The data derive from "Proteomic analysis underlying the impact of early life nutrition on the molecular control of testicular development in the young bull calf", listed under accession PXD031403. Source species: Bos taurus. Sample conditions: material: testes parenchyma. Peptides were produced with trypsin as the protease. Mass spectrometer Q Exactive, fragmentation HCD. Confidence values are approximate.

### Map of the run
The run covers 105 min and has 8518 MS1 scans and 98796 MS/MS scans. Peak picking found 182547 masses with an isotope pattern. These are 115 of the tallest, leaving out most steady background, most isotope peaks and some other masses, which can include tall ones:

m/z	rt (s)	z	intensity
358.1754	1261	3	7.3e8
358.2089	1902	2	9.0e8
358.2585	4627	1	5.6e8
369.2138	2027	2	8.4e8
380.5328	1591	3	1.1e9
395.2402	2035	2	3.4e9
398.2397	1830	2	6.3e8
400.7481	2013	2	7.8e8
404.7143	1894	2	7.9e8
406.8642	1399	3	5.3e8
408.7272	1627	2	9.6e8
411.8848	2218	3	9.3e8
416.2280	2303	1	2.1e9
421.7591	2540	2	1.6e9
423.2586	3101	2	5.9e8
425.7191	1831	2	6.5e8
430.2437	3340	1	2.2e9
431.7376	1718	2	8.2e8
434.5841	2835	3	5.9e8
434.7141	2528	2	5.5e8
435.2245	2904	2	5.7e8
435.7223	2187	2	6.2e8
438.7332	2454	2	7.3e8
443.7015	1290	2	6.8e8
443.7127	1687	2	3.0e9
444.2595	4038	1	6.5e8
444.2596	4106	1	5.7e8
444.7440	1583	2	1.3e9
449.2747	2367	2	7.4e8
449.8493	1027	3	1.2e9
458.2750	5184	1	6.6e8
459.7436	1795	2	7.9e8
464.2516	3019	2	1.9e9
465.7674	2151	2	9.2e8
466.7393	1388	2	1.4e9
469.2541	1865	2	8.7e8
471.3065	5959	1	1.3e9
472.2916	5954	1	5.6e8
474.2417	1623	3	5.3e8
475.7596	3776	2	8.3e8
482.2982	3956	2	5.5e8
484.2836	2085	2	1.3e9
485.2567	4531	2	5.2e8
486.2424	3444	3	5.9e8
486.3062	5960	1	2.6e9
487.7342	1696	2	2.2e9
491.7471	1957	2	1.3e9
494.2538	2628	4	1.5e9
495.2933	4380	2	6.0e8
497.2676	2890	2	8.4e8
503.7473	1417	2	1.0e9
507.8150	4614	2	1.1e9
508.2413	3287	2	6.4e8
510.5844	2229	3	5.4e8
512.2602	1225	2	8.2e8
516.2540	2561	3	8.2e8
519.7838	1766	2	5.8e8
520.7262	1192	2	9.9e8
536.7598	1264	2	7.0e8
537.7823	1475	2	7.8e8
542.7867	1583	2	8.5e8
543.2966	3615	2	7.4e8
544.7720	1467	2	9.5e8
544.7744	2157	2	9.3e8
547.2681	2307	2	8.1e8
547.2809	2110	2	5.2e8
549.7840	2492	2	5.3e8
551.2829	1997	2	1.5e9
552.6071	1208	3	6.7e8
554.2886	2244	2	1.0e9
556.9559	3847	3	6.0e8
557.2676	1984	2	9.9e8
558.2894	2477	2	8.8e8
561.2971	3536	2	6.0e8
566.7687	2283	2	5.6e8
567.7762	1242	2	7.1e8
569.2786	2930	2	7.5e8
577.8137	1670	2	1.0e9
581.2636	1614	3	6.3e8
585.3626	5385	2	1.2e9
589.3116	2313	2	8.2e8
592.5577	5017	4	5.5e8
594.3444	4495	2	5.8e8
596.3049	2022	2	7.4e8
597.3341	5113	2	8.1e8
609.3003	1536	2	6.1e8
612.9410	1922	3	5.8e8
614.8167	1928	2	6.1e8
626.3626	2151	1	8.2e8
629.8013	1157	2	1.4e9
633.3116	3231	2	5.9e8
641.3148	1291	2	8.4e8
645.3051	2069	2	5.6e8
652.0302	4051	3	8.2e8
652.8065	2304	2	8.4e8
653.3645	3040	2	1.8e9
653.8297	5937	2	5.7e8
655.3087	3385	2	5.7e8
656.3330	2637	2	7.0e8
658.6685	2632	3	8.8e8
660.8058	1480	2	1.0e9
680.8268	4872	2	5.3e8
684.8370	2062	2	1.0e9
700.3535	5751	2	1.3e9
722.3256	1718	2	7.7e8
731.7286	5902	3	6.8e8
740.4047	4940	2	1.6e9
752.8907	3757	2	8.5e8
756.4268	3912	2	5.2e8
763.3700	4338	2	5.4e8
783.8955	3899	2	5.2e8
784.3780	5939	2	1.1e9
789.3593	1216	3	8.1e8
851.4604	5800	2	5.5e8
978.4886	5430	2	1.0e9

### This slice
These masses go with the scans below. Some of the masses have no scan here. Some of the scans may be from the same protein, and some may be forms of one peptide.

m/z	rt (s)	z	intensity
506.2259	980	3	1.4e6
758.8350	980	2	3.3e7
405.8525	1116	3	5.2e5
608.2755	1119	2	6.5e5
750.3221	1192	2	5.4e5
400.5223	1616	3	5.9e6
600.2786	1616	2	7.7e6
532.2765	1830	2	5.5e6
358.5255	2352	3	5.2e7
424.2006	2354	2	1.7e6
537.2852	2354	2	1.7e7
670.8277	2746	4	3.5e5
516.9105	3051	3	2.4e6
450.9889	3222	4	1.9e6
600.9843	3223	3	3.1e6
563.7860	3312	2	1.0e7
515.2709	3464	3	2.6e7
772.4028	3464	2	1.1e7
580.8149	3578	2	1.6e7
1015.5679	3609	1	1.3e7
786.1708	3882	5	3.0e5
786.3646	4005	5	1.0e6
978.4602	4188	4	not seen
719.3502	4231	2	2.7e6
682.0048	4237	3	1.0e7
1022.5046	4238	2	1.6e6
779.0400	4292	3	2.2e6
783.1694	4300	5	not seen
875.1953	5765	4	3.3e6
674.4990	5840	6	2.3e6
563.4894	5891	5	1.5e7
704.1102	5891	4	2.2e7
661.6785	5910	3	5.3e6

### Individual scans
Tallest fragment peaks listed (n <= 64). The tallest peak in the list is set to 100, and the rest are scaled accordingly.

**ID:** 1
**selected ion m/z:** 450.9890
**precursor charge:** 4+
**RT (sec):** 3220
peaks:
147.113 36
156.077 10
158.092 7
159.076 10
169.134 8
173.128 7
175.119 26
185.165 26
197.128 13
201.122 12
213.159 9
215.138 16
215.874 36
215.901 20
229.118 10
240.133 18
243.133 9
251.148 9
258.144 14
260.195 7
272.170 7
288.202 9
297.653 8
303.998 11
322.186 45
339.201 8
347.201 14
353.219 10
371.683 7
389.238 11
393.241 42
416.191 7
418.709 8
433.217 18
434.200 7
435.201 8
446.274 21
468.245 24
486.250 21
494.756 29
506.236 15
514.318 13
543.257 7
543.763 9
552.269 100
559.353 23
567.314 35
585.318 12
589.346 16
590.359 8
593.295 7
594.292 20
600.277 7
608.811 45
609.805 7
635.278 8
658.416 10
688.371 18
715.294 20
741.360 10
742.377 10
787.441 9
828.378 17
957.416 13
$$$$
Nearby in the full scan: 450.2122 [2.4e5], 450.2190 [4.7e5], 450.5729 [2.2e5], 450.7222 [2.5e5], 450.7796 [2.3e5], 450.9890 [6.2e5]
Peaks accounted for:
147.113	y1 +K
389.238	y3 +LE
494.756	y8^2
552.269	y9^2 +D
608.811	y10^2 +L
258.144	b2 +EK
486.250	b4 +LD
585.318	b5 +V
543.257	y9-H2O^2
240.133	b2-H2O
353.219	b3-H2O
468.245	b4-H2O
567.314	b5-H2O
543.763	y9-H2O^2+i
Best hit: EKLDVLDQERADLEK
Reliability: very high
Protein: Spectrin alpha chain, non-erythrocytic 1 (SPTAN1, E1BFB0)

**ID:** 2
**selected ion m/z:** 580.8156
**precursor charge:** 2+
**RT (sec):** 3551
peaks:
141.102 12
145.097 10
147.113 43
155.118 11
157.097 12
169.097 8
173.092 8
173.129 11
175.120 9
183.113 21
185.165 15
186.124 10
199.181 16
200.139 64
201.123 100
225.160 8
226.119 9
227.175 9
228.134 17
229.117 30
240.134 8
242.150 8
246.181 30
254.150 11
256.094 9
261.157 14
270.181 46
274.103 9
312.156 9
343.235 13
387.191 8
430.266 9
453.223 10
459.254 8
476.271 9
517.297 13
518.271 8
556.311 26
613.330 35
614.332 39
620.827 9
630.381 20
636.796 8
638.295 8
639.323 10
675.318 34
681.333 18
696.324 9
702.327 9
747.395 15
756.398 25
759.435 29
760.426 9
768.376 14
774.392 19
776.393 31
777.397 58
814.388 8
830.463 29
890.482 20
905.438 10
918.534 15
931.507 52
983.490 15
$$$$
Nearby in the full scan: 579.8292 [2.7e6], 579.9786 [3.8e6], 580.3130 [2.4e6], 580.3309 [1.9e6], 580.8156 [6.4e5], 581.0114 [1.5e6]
Peaks accounted for:
147.113	y1 +K
246.181	y2 +V
343.235	y3 +P
430.266	y4 +S
517.297	y5 +S
630.381	y6 +L
830.463	y8 +AE
931.507	y9 +T
229.117	b2 +DI
312.156	b3-H2O
201.123	a2
Best hit: DITAELSSPVK as its M+1 isotope
Reliability: very high
Protein: Aftiphilin (AFTPH, E1BE06)

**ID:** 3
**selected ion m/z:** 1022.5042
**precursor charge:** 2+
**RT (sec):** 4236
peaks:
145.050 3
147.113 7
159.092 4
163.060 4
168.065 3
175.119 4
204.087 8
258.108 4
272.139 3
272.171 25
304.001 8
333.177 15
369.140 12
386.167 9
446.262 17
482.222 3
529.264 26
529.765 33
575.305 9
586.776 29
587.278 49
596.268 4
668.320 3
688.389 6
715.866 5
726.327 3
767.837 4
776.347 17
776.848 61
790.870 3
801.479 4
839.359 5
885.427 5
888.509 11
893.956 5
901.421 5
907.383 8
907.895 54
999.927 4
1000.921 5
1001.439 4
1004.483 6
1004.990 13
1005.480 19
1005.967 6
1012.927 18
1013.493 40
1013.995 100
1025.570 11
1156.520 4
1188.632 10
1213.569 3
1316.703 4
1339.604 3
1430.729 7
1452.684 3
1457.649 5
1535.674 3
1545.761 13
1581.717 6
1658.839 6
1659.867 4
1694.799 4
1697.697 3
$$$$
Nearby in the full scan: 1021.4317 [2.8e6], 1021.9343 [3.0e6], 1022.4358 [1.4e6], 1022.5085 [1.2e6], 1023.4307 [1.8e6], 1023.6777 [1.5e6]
Peaks accounted for:
147.113	y1 +K
333.177	y3 +GE
446.262	y4 +L
575.305	y5 +E
688.389	y6 +L
801.479	y7 +L
888.509	y8 +S
1025.570	y9 +H
1188.632	y10 +Y
1316.703	y11 +Q
1430.729	y12 +N
715.866	y12^2
1545.761	y13 +D
1658.839	y14 +I
893.956	y15^2 +Q
258.108	b2 +QE
386.167	b3 +Q
1156.520	b9
885.427	y15-NH3^2
369.140	b3-NH3
482.222	b4-NH3
596.268	b5-H2O
839.359	b7-NH3
1001.439	b8-H2O
1339.604	b11-NH3
1452.684	b12-NH3
1581.717	b13-NH3
790.870	b13-H2O^2
1694.799	b14-NH3
1013.493	parent-H2O^2
1013.995	parent-NH3^2
Best hit: QEQIDNQYHSLLELGEK
Reliability: very high
Protein: a variant or close relative of Spectrin alpha chain, non-erythrocytic 1 (SPTAN1, E1BFB0)

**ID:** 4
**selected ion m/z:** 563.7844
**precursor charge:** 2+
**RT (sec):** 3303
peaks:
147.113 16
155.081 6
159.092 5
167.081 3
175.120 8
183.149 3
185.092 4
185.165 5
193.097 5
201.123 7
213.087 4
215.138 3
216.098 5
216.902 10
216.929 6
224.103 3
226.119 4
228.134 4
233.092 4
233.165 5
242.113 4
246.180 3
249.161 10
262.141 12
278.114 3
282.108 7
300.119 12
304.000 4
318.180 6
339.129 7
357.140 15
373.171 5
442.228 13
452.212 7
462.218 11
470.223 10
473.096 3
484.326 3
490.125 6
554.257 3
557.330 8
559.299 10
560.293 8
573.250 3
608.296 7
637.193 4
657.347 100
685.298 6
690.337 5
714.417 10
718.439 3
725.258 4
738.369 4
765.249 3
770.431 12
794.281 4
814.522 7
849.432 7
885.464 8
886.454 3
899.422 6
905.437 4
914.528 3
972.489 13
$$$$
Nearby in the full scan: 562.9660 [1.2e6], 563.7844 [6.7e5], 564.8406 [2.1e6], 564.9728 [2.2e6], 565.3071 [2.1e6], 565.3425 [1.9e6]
Peaks accounted for:
175.120	y1 +R
560.293	y5
657.347	y6 +P
770.431	y7 +L
885.464	y8 +D
972.489	y9 +S
155.081	b2 +GP
242.113	b3 +S
357.140	b4 +D
470.223	b5 +L
224.103	b3-H2O
339.129	b4-H2O
452.212	b5-H2O
442.228	a5
167.081	internal-PS-H2O
185.092	internal-PS
226.119	internal-PGA
282.108	internal-PSD-H2O
300.119	internal-PSD
159.092	imm. W
Best hit: GPSDLPGAAWR
Reliability: very high
Protein: Starch-binding domain-containing protein 1 (STBD1, E1BAJ4)

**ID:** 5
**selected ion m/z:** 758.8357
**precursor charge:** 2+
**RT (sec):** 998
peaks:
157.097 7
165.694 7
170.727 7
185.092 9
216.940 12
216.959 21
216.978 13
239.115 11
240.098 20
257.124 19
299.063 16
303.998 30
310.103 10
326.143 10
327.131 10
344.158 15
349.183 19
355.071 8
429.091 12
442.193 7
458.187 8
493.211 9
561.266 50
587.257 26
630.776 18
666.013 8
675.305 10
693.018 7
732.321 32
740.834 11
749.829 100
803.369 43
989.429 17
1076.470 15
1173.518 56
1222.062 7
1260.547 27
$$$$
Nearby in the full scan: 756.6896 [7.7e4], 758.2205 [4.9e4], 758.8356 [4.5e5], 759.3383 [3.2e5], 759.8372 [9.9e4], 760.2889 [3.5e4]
Peaks accounted for:
349.183	y3 +SSR
561.266	y5 +PD
675.305	y6 +N
732.321	y7 +G
803.369	y8 +A
989.429	y10 +GE
1076.470	y11 +S
1173.518	y12 +P
587.257	y12^2
1260.547	y13 +S
630.776	y13^2
257.124	b2 +QQ
344.158	b3 +S
458.187	y9-NH3^2
239.115	b2-H2O
240.098	b2-NH3
326.143	b3-H2O
327.131	b3-NH3
749.829	parent-H2O^2
157.097	internal-SP-CO
185.092	internal-SP
442.193	internal-PSGEA
Best hit: QQSPSGEAGNPDSSR
Reliability: very high
Protein: Starch-binding domain-containing protein 1 (STBD1, E1BAJ4)

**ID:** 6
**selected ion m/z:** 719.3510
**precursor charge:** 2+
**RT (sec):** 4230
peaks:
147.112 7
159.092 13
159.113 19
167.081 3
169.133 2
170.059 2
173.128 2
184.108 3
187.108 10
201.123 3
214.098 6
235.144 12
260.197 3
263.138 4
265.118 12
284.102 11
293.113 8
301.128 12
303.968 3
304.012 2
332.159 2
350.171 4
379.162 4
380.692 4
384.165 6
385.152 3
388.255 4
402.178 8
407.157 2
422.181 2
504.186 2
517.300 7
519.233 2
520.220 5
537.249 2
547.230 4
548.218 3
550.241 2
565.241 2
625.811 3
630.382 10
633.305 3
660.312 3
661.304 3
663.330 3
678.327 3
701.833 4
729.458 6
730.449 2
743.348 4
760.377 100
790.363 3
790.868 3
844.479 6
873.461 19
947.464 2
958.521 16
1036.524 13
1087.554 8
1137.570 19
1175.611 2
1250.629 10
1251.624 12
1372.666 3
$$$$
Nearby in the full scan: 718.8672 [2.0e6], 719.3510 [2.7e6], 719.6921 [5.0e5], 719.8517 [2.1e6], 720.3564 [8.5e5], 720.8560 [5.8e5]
Peaks accounted for:
422.181	y3 +C[+57.0215]SR
550.241	y4 +Q
663.330	y5 +L
760.377	y6 +P
380.692	y6^2
873.461	y7 +I
1036.524	y8 +Y
1137.570	y9 +T
1251.624	y10 +N
301.128	b2 +WN
402.178	b3 +T
565.241	b4 +Y
678.327	b5 +I
743.348	y6-NH3
284.102	b2-NH3
384.165	b3-H2O
385.152	b3-NH3
547.230	b4-H2O
548.218	b4-NH3
660.312	b5-H2O
661.304	b5-NH3
537.249	a4
265.118	internal-TY
379.162	internal-NTY
159.092	imm. W
Best hit: WNTYIPLQC[+57.0215]SR
Reliability: very high
Protein: Starch-binding domain-containing protein 1 (STBD1, E1BAJ4)
Likely co-fragmented peptide: SVYENDVLEQLK/2 at m/z 718.87, with y1 147.112, b2 187.108, y2 260.197, b3 350.171, y3 388.255, y4 517.300, y5 630.382, y7 844.479, y8 958.521, y10 1250.629

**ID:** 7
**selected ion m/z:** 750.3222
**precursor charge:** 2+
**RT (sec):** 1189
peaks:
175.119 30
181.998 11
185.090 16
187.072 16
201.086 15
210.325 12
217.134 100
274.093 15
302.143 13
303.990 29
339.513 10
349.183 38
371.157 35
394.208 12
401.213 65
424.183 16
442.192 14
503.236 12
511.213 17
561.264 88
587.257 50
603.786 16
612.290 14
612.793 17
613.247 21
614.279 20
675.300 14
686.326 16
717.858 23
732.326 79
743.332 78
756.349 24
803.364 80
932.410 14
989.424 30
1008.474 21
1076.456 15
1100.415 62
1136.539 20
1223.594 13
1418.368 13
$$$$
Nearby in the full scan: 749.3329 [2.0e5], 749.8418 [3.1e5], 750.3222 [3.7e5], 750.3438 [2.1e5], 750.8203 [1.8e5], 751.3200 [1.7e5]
Relative to scan 5, this peptide measures about 17.03 Da lighter. The peaks in common include scan 5's y3, y5, y6, y7, y8, y10, y11 and y12^2.
Peaks accounted for:
175.119	y1 +R
349.183	y3 +SS
561.264	y5 +PD
675.300	y6 +N
732.326	y7 +G
803.364	y8 +A
932.410	y9 +E
989.424	y10 +G
1076.456	y11 +S
587.257	y12^2 +P
424.183	b4
511.213	b5 +S
371.157	internal-PSGE
442.192	internal-PSGEA
Best hit: [-17.0265]-QQSPSGEAGNPDSSR
Reliability: very high
Protein: Starch-binding domain-containing protein 1 (STBD1, E1BAJ4)

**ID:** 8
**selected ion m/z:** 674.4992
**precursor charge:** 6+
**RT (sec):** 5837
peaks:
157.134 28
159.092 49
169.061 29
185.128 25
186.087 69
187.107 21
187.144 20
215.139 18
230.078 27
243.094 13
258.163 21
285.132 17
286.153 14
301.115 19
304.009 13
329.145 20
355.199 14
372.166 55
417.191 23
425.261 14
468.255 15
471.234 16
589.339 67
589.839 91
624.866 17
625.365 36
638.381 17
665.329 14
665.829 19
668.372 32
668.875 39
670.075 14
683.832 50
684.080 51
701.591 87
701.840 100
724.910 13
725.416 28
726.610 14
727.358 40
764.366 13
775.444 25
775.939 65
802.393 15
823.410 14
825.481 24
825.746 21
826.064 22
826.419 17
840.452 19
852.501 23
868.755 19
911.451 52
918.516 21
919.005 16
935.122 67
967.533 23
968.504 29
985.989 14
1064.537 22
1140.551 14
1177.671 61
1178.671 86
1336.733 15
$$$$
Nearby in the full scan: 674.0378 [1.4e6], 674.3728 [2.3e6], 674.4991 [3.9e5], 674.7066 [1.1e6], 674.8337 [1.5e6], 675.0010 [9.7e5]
Peaks accounted for:
417.191	y7^2
764.366	y19^3
825.746	y21^3 +AL
868.755	y22^3 +E
911.451	y24^3 +GA
935.122	y25^3 +A
185.128	b2 +AL
727.358	b7
840.452	b8 +L
1140.551	b11 +AND
823.410	b8-NH3
157.134	a2
Best hit: ALINADELANDVAGAEALLDRHQEHKGEIDAHEDSFK
Reliability: high
Protein: Spectrin alpha chain, non-erythrocytic 1 (SPTAN1, E1BFB0)
Likely co-fragmented peptide: GQWVTLSAPLDTINVHLR/3 at m/z 674.04, with b2 186.087, b3 372.166, y3 425.261, b4 471.234, y7 852.501, y8 967.533, y10 1177.671

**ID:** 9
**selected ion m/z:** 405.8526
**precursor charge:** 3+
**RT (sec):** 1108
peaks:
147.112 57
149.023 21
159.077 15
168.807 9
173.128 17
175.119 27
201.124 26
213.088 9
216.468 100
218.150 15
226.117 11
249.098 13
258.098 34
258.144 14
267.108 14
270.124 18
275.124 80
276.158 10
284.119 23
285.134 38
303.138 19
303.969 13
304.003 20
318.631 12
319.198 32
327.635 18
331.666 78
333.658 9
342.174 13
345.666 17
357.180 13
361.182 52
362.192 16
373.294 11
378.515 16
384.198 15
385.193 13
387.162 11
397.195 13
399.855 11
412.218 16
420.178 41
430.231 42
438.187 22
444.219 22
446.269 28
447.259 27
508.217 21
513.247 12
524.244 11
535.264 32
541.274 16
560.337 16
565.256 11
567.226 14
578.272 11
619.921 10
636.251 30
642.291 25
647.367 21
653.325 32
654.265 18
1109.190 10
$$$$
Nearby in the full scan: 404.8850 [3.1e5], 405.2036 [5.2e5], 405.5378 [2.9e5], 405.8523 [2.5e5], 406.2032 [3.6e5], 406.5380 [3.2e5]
Peaks accounted for:
175.119	y1 +R
361.182	y3 +GE
508.217	y4 +M[+15.9949]
303.138	y5^2 +P
267.108	b2 +HE
524.244	b5 +SLG
444.219	y4-CH4SO
541.274	y5-CH4SO
249.098	b2-H2O
345.666	b7-H2O^2
Best hit: HESLGSPM[+15.9949]GER
Reliability: high
Protein: Starch-binding domain-containing protein 1 (STBD1, E1BAJ4)

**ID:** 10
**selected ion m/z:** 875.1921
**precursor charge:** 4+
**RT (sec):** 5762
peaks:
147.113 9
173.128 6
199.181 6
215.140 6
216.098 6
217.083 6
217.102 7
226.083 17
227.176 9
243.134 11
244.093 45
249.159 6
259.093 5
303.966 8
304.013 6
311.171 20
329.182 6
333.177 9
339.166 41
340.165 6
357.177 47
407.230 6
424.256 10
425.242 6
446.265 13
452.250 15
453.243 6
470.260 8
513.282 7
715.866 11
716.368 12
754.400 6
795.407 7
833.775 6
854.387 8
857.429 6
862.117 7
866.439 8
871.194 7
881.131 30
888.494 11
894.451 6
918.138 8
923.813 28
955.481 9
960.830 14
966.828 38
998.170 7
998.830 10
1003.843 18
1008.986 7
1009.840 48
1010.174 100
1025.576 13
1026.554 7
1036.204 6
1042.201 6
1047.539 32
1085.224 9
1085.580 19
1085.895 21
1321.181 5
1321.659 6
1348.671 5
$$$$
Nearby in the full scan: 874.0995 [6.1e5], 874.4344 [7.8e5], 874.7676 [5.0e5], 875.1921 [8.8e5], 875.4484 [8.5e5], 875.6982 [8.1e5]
Peaks accounted for:
147.113	y1 +K
333.177	y3 +GE
446.265	y4 +L
888.494	y8
1025.576	y9 +H
513.282	y9^2
716.368	y12^2 +N[+0.9840]QY
894.451	y15^2 +QID
1321.659	y23^2
1010.174	y26^3 +EEQ
244.093	b2 +EN
357.177	b3 +L
470.260	b4 +L
226.083	b2-H2O
339.166	b3-H2O
452.250	b4-H2O
453.243	b4-NH3
216.098	a2
329.182	a3
199.181	internal-LL-CO
215.140	internal-LE-CO
227.176	internal-LL
243.134	internal-LE
259.093	internal-EE
Best hit: ENLLEEQGSIALRQEQIDN[+0.9840]QYHSLLELGEK
Reliability: very low
Other contenders: ENLLEEQGSIALRQEQ[+0.9840]IDNQYHSLLELGEK (very low); ENLLEEQ[+0.9840]GSIALRQEQIDNQYHSLLELGEK (very low); ENLLEEQGSIALRQEQIDNQYHSLLELGEK as its M+1 isotope (very low)
Protein: a variant or close relative of Spectrin alpha chain, non-erythrocytic 1 (SPTAN1, E1BFB0), if the peptide is right

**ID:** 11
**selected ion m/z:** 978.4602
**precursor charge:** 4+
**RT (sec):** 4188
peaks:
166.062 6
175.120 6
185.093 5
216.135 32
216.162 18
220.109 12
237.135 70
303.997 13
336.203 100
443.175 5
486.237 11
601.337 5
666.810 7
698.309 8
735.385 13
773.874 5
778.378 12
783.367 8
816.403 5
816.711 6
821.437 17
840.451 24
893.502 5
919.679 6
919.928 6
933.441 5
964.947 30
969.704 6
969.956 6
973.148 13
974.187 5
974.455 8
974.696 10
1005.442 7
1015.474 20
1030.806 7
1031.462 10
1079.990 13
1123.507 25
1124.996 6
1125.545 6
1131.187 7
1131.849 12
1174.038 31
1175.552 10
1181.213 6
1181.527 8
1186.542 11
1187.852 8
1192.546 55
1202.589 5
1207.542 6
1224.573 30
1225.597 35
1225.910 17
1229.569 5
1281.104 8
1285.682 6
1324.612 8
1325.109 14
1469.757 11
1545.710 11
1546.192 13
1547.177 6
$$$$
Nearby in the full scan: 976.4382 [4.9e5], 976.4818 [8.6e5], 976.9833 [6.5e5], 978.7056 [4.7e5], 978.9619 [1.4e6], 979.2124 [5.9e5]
Peaks accounted for:
175.120	y1 +R
933.441	y9
778.378	y14^2
964.947	y18^2
1015.474	y19^2 +T
1079.990	y20^2 +E
1123.507	y21^2 +S
1174.038	y22^2 +T
1224.573	y23^2 +T
816.711	y23^3
1281.104	y24^2 +L
1324.612	y25^2 +S
1545.710	y29^2
1030.806	y29^3
1131.187	y32^3 +GPF
1192.546	y34^3 +PS
237.135	b2 +VH
336.203	b3 +V
821.437	b8
1181.527	y11-H2O
666.810	b13-H2O^2
773.874	b15-H2O^2
185.093	internal-PS
443.175	internal-PDTE
486.237	internal-PSGPF
1325.109	y25^2+i
Best hit: VHVPSGPFPDTESLTTSETGNSDISRHESLGSPMGER
Reliability: high
Protein: Starch-binding domain-containing protein 1 (STBD1, E1BAJ4)

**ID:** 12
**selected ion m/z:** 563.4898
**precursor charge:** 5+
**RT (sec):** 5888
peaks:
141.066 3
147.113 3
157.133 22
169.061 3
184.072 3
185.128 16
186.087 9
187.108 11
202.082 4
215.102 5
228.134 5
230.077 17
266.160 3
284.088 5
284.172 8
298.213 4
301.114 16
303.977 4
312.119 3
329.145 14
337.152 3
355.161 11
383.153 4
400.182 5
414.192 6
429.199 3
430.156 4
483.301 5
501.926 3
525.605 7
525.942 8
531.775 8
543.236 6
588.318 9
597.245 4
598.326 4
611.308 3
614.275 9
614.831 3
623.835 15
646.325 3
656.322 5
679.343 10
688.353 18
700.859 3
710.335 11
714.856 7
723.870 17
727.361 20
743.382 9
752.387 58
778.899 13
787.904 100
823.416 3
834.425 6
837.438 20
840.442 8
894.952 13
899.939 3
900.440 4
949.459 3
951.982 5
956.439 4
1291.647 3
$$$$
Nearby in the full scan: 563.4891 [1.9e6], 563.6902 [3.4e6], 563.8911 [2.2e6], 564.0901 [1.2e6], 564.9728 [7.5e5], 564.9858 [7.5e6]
Relative to scan 8, this peptide measures about 1228.54 Da lighter. The peaks in common include that scan's b2, b7 and b8. Moved by the same mass, divided by the ion's charge: that scan's y24^3 to 501.926 (y13^3 here), y25^3 to 525.605 (y14^3 here).
Peaks accounted for:
147.113	y1 +K
284.172	y2 +H
834.425	y6
949.459	y7 +D
531.775	y8^2 +L
588.318	y9^2 +L
623.835	y10^2 +A
688.353	y11^2 +E
723.870	y12^2 +A
752.387	y13^2 +G
501.926	y13^3
787.904	y14^2 +A
525.605	y14^3
837.438	y15^2 +V
894.952	y16^2 +D
951.982	y17^2 +N
185.128	b2 +AL
298.213	b3 +I
727.361	b7
840.442	b8 +L
266.160	y2-H2O
614.831	y10-H2O^2
743.382	y13-H2O^2
778.899	y14-H2O^2
710.335	b7-NH3
823.416	b8-NH3
157.133	a2
186.087	internal-NA
187.108	internal-DV-CO
202.082	internal-ND-CO
215.102	internal-DV
228.134	internal-IN
230.077	internal-ND
301.114	internal-NAD
329.145	internal-NDV
400.182	internal-ANDV
429.199	internal-ADEL
430.156	internal-NADE
525.942	y14^3+i
Best hit: ALINADELANDVAGAEALLDRHQEHK
Reliability: very high
Protein: Spectrin alpha chain, non-erythrocytic 1 (SPTAN1, E1BFB0)

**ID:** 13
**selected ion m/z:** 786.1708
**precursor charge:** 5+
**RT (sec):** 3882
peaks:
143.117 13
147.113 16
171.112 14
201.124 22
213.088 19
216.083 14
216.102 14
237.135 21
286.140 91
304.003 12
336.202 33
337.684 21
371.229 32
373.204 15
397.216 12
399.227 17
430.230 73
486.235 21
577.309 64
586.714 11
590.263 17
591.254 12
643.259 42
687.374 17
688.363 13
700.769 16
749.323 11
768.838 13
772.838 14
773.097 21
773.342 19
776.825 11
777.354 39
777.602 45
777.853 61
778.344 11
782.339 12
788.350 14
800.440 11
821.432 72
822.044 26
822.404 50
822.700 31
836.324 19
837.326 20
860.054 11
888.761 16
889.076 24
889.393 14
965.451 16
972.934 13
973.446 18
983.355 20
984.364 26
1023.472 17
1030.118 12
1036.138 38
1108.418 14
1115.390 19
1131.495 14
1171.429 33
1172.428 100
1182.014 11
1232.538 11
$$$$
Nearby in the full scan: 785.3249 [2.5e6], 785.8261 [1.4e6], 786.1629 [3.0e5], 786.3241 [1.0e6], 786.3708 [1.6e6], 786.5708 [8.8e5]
Compared with scan 11, this peptide measures about 16.01 Da heavier. The peaks in common include that scan's b2, b3 and b8. Moved by the same mass, divided by the ion's charge: that scan's y18^2 to 972.934, y19^2 to 1023.472, y21^2 to 1131.495, y23^3 to 822.044, y29^3 to 1036.138.
Peaks accounted for:
749.323	y7
972.934	y18^2
1023.472	y19^2 +T
1131.495	y21^2 +SE
1182.014	y22^2 +T
788.350	y22^3
1232.538	y23^2 +T
822.044	y23^3
888.761	y25^3 +SL
965.451	y27^3 +TE
1036.138	y29^3 +PD
237.135	b2 +VH
336.202	b3 +V
577.309	b6 +PSG
337.684	b7^2 +P
821.432	b8 +F
486.235	internal-PSGPF
Best hit: VHVPSGPFPDTESLTTSETGNSDISRHESLGSPM[+15.9949]GER
Reliability: high
Protein: Starch-binding domain-containing protein 1 (STBD1, E1BAJ4)
Likely co-fragmented peptide: GLDIGMM[+15.9949]DMC[+57.0215]PGEK/2 at m/z 785.32, with y1 147.113, b2 171.112, b3 286.140, y4 430.230, y5 590.263, y7 836.324, y10 1171.429

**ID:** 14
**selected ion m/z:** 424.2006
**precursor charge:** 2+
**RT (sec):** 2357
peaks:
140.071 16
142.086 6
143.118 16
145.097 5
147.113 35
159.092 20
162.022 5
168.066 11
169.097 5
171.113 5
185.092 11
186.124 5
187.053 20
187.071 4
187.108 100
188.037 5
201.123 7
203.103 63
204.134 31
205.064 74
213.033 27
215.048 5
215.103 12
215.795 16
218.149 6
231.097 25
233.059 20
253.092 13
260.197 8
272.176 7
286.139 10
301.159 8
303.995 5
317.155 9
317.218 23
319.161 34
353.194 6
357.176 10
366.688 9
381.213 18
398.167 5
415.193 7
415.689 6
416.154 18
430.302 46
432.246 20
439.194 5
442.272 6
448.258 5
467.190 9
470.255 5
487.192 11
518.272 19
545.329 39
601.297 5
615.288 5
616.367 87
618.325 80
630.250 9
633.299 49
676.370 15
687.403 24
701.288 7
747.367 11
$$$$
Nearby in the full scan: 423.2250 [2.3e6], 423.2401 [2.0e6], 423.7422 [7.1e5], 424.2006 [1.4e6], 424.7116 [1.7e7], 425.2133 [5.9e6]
Peaks accounted for:
147.113	y1 +K
218.149	y2 +A
381.213	y3 +Y
518.272	y4 +H
633.299	y5 +D
317.155	y5^2
366.688	y6^2 +V
215.103	b2 +DV
467.190	b4 +DH
630.250	b5 +Y
701.288	b6 +A
201.123	y2-NH3
615.288	y5-H2O
187.108	a2
439.194	a4
415.193	parent-H2O^2
415.689	parent-NH3^2
416.154	internal-DHY
487.192	internal-DHYA
Best hit: DVDHYAK
Reliability: very high
Protein: Spectrin alpha chain, non-erythrocytic 1 (SPTAN1, E1BFB0)

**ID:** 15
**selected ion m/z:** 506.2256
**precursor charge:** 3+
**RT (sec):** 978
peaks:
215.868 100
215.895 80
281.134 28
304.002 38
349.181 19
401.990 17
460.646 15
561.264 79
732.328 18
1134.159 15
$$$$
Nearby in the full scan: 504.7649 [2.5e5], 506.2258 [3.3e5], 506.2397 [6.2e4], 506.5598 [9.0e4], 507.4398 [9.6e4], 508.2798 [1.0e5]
Same neutral mass as scan 5, at another charge and at about the same time. Recurring here: that scan's y3, y5 and y7.
Peaks accounted for:
349.181	y3 +SSR
561.264	y5 +PD
281.134	y5^2
732.328	y7 +GN
Best hit: QQSPSGEAGNPDSSR
Reliability: low
Protein: Starch-binding domain-containing protein 1 (STBD1, E1BAJ4), if the peptide is right

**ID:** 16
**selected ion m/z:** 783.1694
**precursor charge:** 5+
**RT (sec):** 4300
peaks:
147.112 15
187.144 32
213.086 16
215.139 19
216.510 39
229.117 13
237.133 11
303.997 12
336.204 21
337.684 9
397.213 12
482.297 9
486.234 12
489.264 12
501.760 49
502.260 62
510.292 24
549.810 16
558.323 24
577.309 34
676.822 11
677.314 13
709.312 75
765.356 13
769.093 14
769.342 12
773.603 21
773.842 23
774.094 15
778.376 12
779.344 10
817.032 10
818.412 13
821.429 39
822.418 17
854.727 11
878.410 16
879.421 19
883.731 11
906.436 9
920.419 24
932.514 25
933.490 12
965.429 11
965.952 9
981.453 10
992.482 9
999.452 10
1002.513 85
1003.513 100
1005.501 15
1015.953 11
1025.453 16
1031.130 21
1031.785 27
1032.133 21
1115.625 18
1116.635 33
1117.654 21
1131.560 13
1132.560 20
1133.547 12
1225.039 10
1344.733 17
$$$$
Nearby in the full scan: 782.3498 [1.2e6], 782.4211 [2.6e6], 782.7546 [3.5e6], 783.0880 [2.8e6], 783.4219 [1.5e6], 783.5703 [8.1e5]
Compared with scan 11, this peptide measures about 1.00 Da heavier. The peaks in common include scan 11's b2, b3, b8 and y14^2. Shifted by that mass, divided by the ion's charge: scan 11's y18^2 to 965.429, y19^2 to 1015.953, y23^3 to 817.032, y29^3 to 1031.130.
Peaks accounted for:
778.376	y14^2
879.421	y16^2 +SD
965.429	y18^2 +GN[+0.9840]
1015.953	y19^2 +T
1225.039	y23^2
817.032	y23^3
854.727	y24^3 +L
883.731	y25^3 +S
1031.130	y29^3
237.133	b2 +VH
336.204	b3 +V
577.309	b6 +PSG
337.684	b7^2 +P
821.429	b8 +F
Best hit: VHVPSGPFPDTESLTTSETGN[+0.9840]SDISRHESLGSPMGER
Reliability: moderate
Other contenders: VHVPSGPFPDTESLTTSETGNSDISRHESLGSPMGER as its M+1 isotope (very low)
Deamidation and a 13C precursor both add about 1 Da.
Protein: Starch-binding domain-containing protein 1 (STBD1, E1BAJ4)

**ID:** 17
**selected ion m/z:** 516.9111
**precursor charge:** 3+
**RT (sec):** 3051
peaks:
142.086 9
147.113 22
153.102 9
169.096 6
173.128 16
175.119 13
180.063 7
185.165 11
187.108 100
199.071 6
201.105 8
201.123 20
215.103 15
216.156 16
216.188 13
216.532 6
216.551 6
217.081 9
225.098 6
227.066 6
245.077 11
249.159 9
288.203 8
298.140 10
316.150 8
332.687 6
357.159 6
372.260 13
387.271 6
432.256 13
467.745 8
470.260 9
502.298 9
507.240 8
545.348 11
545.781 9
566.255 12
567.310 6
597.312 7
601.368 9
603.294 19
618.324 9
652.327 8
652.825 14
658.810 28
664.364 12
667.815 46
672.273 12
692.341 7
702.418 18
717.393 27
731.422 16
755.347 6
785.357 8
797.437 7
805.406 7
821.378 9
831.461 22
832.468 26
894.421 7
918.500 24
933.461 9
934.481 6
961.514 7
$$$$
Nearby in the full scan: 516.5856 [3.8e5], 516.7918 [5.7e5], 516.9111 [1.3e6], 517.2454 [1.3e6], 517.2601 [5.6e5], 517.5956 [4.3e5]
Peaks accounted for:
147.113	y1 +K
432.256	y3 +RE
731.422	y5 +WI
832.468	y6 +T
961.514	y7 +E
545.781	y8^2 +E
603.294	y9^2 +D
667.815	y10^2 +E
215.103	b2 +DV
658.810	y10-H2O^2
187.108	a2
316.150	a3
Best hit: DVEDEETWIREK
Reliability: very high
Protein: Spectrin alpha chain, non-erythrocytic 1 (SPTAN1, E1BFB0)
Likely co-fragmented peptide: LSETVDLVR/2 at m/z 516.29, with y1 175.119, b2 201.123, y3 387.271, y4 502.298, y5 601.368, y6 702.418, y7 831.461

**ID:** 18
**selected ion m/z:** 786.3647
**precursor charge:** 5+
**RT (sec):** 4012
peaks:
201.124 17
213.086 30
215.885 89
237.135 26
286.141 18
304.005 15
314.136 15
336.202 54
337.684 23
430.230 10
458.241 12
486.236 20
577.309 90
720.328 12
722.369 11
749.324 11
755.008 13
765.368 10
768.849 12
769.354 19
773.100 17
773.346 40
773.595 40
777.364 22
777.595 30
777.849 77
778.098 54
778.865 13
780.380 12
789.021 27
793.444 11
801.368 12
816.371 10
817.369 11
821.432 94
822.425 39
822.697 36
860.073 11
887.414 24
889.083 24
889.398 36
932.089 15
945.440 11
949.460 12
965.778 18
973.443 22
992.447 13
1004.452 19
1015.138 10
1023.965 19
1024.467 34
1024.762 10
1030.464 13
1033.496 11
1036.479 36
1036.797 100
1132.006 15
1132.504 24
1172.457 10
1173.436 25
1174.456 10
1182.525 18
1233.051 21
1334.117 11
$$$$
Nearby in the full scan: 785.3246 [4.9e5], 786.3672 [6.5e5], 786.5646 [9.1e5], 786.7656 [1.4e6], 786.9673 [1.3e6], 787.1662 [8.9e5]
Against scan 13, this peptide measures about 0.97 Da heavier. Shared peaks include scan 13's b2, b3, b6, b7^2, b8 and y7. Shifted by that mass, divided by the ion's charge: that scan's y19^2 to 1023.965, y22^2 to 1182.525, y25^3 to 889.083, y27^3 to 965.778, y29^3 to 1036.479.
Peaks accounted for:
749.324	y7
887.414	y16^2
973.443	y18^2 +GN[+0.9840]
1023.965	y19^2 +T
1132.006	y21^2 +SE
755.008	y21^3
1182.525	y22^2 +T
1233.051	y23^2 +T
860.073	y24^3 +L
889.083	y25^3 +S
932.089	y26^3 +E
965.778	y27^3 +T
1036.479	y29^3 +PD
237.135	b2 +VH
336.202	b3 +V
577.309	b6 +PSG
337.684	b7^2 +P
821.432	b8 +F
1033.496	b10 +PD
777.364	y14-H2O^2
314.136	internal-PDT
486.236	internal-PSGPF
1024.467	y19^2+i
1132.504	y21^2+i
Best hit: VHVPSGPFPDTESLTTSETGN[+0.9840]SDISRHESLGSPM[+15.9949]GER
Reliability: moderate
Other contenders: VHVPSGPFPDTESLTTSETGN[+0.9840]SDISRHESLGSP[+15.9949]MGER (very low)
The peaks do not settle the modification site.
Protein: Starch-binding domain-containing protein 1 (STBD1, E1BAJ4)

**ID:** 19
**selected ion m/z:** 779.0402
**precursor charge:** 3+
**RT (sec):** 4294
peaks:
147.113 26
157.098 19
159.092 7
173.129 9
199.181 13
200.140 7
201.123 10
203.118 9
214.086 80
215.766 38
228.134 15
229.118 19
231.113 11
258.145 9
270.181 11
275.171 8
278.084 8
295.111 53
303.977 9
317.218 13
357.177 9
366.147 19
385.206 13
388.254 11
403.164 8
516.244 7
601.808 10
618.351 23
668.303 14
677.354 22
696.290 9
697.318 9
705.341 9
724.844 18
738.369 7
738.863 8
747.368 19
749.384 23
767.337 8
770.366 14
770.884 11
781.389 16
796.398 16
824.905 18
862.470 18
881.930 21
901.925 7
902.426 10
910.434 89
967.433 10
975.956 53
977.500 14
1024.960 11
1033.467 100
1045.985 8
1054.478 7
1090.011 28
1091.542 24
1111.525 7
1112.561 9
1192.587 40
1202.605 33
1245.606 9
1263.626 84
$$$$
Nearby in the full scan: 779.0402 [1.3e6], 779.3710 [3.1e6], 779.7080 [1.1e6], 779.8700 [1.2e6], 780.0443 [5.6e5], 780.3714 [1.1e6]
Peaks accounted for:
147.113	y1 +K
317.218	y3 +AV
705.341	y7
668.303	y13^2
724.844	y14^2 +I
781.389	y15^2 +L
824.905	y16^2 +S
881.930	y17^2 +N
910.434	y18^2 +G
975.956	y19^2 +M
1033.467	y20^2 +D
1090.011	y21^2 +I
157.098	b2 +GV
270.181	b3 +I
385.206	b4 +D
516.244	b5 +M
901.925	y18-NH3^2
967.433	y19-NH3^2
1024.960	y20-NH3^2
902.426	y18-NH3^2+i
Best hit: GVIDMGNSLIDRGAC[+57.0215]AGSEDAVK
Reliability: very high
Protein: Spectrin alpha chain, non-erythrocytic 1 (SPTAN1, E1BFB0)
Likely co-fragmented peptide: FM[+15.9949]ATNDLMTELQK/2 at m/z 779.37, with y2 275.171, b2 295.111, b3 366.147, y3 388.254, y6 749.384, y7 862.470, y8 977.500, y9 1091.542, y10 1192.587, y11 1263.626

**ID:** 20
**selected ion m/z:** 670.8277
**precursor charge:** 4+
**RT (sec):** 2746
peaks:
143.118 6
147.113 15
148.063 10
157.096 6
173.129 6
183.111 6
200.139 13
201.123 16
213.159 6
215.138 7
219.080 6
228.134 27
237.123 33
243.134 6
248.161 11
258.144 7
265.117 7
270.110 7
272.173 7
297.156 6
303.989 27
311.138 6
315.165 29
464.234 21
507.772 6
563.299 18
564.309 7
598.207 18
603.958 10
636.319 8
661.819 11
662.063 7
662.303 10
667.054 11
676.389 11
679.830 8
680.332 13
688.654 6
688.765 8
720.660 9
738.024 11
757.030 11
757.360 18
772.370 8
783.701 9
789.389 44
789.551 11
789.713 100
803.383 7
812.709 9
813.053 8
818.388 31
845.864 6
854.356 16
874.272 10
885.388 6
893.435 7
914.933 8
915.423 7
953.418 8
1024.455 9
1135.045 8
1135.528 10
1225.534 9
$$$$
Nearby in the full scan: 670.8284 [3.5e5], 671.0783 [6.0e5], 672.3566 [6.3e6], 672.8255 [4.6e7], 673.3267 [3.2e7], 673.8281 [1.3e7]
Peaks accounted for:
147.113	y1 +K
248.161	y2 +T
464.234	y4 +SE
563.299	y5 +V
676.389	y6 +L
893.435	y8 +GC[+57.0215]
914.933	y16^2
738.024	y20^3
1135.045	y21^2 +G
757.030	y21^3
789.389	y22^3 +P
818.388	y23^3 +S
228.134	b3 +GGL
315.165	b4 +S
297.156	b4-H2O
200.139	a3
258.144	internal-GLS
757.360	y21^3+i
Best hit: GGLSPGPSAKPEHLQESN[+0.9840]GC[+57.0215]LVSETK
Reliability: moderate
Other contenders: GGLSPGPSAKPEHLQ[+0.9840]ESNGC[+57.0215]LVSETK (very low)
The peaks do not settle the modification site.
Protein: Starch-binding domain-containing protein 1 (STBD1, E1BAJ4)

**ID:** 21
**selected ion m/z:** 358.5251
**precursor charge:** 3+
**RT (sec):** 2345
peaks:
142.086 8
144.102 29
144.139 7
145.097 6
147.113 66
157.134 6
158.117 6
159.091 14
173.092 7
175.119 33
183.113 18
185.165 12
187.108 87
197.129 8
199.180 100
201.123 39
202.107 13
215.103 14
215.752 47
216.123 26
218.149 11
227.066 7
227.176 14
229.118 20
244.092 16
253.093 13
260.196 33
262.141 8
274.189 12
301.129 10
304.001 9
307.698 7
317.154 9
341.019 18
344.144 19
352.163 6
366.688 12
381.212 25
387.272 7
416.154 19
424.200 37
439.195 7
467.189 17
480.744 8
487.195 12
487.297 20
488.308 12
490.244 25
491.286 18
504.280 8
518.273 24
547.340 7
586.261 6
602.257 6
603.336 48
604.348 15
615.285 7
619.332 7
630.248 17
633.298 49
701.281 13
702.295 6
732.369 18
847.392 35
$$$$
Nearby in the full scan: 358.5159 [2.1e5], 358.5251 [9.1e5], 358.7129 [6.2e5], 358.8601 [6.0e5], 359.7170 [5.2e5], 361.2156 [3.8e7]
Relative to scan 14, this peptide measures about 226.17 Da heavier. Shared peaks include that scan's y1, y2, y3, y4, y5, y5^2 and y6^2.
Peaks accounted for:
147.113	y1 +K
218.149	y2 +A
381.212	y3 +Y
518.273	y4 +H
633.298	y5 +D
317.154	y5^2
732.369	y6 +V
366.688	y6^2
847.392	y7 +D
424.200	y7^2
480.744	y8^2 +I
227.176	b2 +LI
201.123	y2-NH3
615.285	y5-H2O
199.180	a2
352.163	internal-VDH
416.154	internal-DHY
467.189	internal-DVDH
487.195	internal-DHYA
Best hit: LIDVDHYAK
Reliability: very high
Protein: Spectrin alpha chain, non-erythrocytic 1 (SPTAN1, E1BFB0)

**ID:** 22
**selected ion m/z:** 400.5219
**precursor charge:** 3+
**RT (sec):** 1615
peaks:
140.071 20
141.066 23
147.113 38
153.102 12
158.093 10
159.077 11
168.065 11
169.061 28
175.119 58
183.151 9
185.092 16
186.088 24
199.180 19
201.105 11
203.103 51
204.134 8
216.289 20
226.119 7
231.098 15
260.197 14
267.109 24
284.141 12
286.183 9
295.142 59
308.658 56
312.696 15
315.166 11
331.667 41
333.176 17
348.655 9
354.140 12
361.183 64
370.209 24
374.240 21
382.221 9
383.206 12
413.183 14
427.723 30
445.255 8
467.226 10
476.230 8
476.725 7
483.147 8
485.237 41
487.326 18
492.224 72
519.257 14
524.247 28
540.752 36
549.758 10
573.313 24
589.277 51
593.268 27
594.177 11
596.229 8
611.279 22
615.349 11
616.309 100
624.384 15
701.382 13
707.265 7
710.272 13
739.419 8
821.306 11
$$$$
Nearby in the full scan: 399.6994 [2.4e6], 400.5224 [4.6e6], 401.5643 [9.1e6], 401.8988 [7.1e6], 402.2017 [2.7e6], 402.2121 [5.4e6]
Against scan 9, this peptide measures about 15.99 Da lighter. The peaks in common include scan 9's b2, b5, y1 and y3. Moved by the same mass, divided by the ion's charge: scan 9's y4 to 492.224, y5^2 to 295.142.
Peaks accounted for:
175.119	y1 +R
361.183	y3 +GE
492.224	y4 +M
589.277	y5 +P
295.142	y5^2
267.109	b2 +HE
354.140	b3 +S
467.226	b4 +L
524.247	b5 +G
611.279	b6 +S
158.093	y1-NH3
593.268	b6-H2O
Best hit: HESLGSPMGER
Reliability: very high
Protein: Starch-binding domain-containing protein 1 (STBD1, E1BAJ4)

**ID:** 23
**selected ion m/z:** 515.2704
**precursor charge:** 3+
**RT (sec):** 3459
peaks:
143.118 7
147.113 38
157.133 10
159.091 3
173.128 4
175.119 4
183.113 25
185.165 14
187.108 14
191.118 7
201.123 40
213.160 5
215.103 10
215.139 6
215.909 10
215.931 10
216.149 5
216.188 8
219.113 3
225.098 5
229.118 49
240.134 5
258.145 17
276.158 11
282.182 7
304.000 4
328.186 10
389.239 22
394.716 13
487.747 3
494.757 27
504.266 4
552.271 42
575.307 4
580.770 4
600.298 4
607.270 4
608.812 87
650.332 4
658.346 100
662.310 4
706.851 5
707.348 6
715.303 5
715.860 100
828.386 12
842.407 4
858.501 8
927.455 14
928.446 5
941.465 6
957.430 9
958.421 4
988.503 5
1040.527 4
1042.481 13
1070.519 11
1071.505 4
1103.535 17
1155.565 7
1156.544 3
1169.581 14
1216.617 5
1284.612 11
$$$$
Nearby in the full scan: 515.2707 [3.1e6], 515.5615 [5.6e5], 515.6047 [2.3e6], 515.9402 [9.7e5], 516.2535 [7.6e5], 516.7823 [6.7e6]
Against scan 1, this peptide measures about 257.14 Da lighter. The peaks in common include that scan's y1, y3, y8^2, y9^2 and y10^2. Moved by the same mass: that scan's b4 to 229.118 (b2 here), b5 to 328.186 (b3 here).
Peaks accounted for:
147.113	y1 +K
276.158	y2 +E
389.239	y3 +L
504.266	y4 +D
575.307	y5 +A
988.503	y8 +QER
494.757	y8^2
1103.535	y9 +D
552.271	y9^2
1216.617	y10 +L
608.812	y10^2
658.346	y11^2 +V
715.860	y12^2 +D
229.118	b2 +LD
328.186	b3 +V
1155.565	b10
258.145	y2-H2O
600.298	y10-NH3^2
706.851	y12-H2O^2
707.348	y12-NH3^2
201.123	a2
185.165	internal-VL-CO
187.108	internal-DV-CO
213.160	internal-VL
215.103	internal-DV
Best hit: LDVLDQERADLEK
Reliability: very high
Protein: Spectrin alpha chain, non-erythrocytic 1 (SPTAN1, E1BFB0)

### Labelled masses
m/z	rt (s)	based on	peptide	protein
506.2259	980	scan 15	QQSPSGEAGNPDSSR (uncertain)	STBD1, if the peptide is right
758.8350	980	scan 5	QQSPSGEAGNPDSSR	STBD1
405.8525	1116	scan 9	HESLGSPM[+15.9949]GER	STBD1
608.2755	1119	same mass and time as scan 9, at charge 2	HESLGSPM[+15.9949]GER	STBD1
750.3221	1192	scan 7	[-17.0265]-QQSPSGEAGNPDSSR	STBD1
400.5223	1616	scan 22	HESLGSPMGER	STBD1
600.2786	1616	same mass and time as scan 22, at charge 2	HESLGSPMGER	STBD1
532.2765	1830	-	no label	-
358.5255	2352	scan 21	LIDVDHYAK	SPTAN1
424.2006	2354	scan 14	DVDHYAK	SPTAN1
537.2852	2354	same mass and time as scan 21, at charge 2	LIDVDHYAK	SPTAN1
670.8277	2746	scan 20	GGLSPGPSAKPEHLQESN[+0.9840]GC[+57.0215]LVSETK (site uncertain)	STBD1
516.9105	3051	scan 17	DVEDEETWIREK	SPTAN1
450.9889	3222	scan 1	EKLDVLDQERADLEK	SPTAN1
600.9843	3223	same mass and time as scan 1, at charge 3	EKLDVLDQERADLEK	SPTAN1
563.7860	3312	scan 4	GPSDLPGAAWR	STBD1
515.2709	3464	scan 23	LDVLDQERADLEK	SPTAN1
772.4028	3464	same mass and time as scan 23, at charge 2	LDVLDQERADLEK	SPTAN1
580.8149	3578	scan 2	DITAELSSPVK as its M+1 isotope	AFTPH
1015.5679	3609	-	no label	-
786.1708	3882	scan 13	VHVPSGPFPDTESLTTSETGNSDISRHESLGSPM[+15.9949]GER	STBD1
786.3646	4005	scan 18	VHVPSGPFPDTESLTTSETGN[+0.9840]SDISRHESLGSPM[+15.9949]GER (site uncertain)	STBD1
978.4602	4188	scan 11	VHVPSGPFPDTESLTTSETGNSDISRHESLGSPMGER	STBD1
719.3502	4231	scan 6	WNTYIPLQC[+57.0215]SR	STBD1
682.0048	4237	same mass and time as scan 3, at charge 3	QEQIDNQYHSLLELGEK	a variant or close relative of SPTAN1
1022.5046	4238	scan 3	QEQIDNQYHSLLELGEK	a variant or close relative of SPTAN1
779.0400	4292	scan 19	GVIDMGNSLIDRGAC[+57.0215]AGSEDAVK	SPTAN1
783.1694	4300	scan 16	VHVPSGPFPDTESLTTSETGN[+0.9840]SDISRHESLGSPMGER (uncertain)	STBD1
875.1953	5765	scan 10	ENLLEEQGSIALRQEQIDN[+0.9840]QYHSLLELGEK (only a guess)	a variant or close relative of SPTAN1, if the peptide is right
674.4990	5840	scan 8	ALINADELANDVAGAEALLDRHQEHKGEIDAHEDSFK	SPTAN1
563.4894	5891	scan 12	ALINADELANDVAGAEALLDRHQEHK	SPTAN1
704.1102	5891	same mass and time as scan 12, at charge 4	ALINADELANDVAGAEALLDRHQEHK	SPTAN1
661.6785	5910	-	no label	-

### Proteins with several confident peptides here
- Scans 1, 3, 8, 12, 14, 17, 19, 21 and 23: 9 peptides of Spectrin alpha chain, non-erythrocytic 1 (SPTAN1, E1BFB0) or of its close relatives. Scan 10 may belong here too.
- Scans 4, 5, 6, 7, 9, 11, 13, 16, 18, 20 and 22: 6 peptides of Starch-binding domain-containing protein 1 (STBD1, E1BAJ4). These scans cover residues 55-143 and 269-279 of its 334 residues. Scan 15 may belong here too.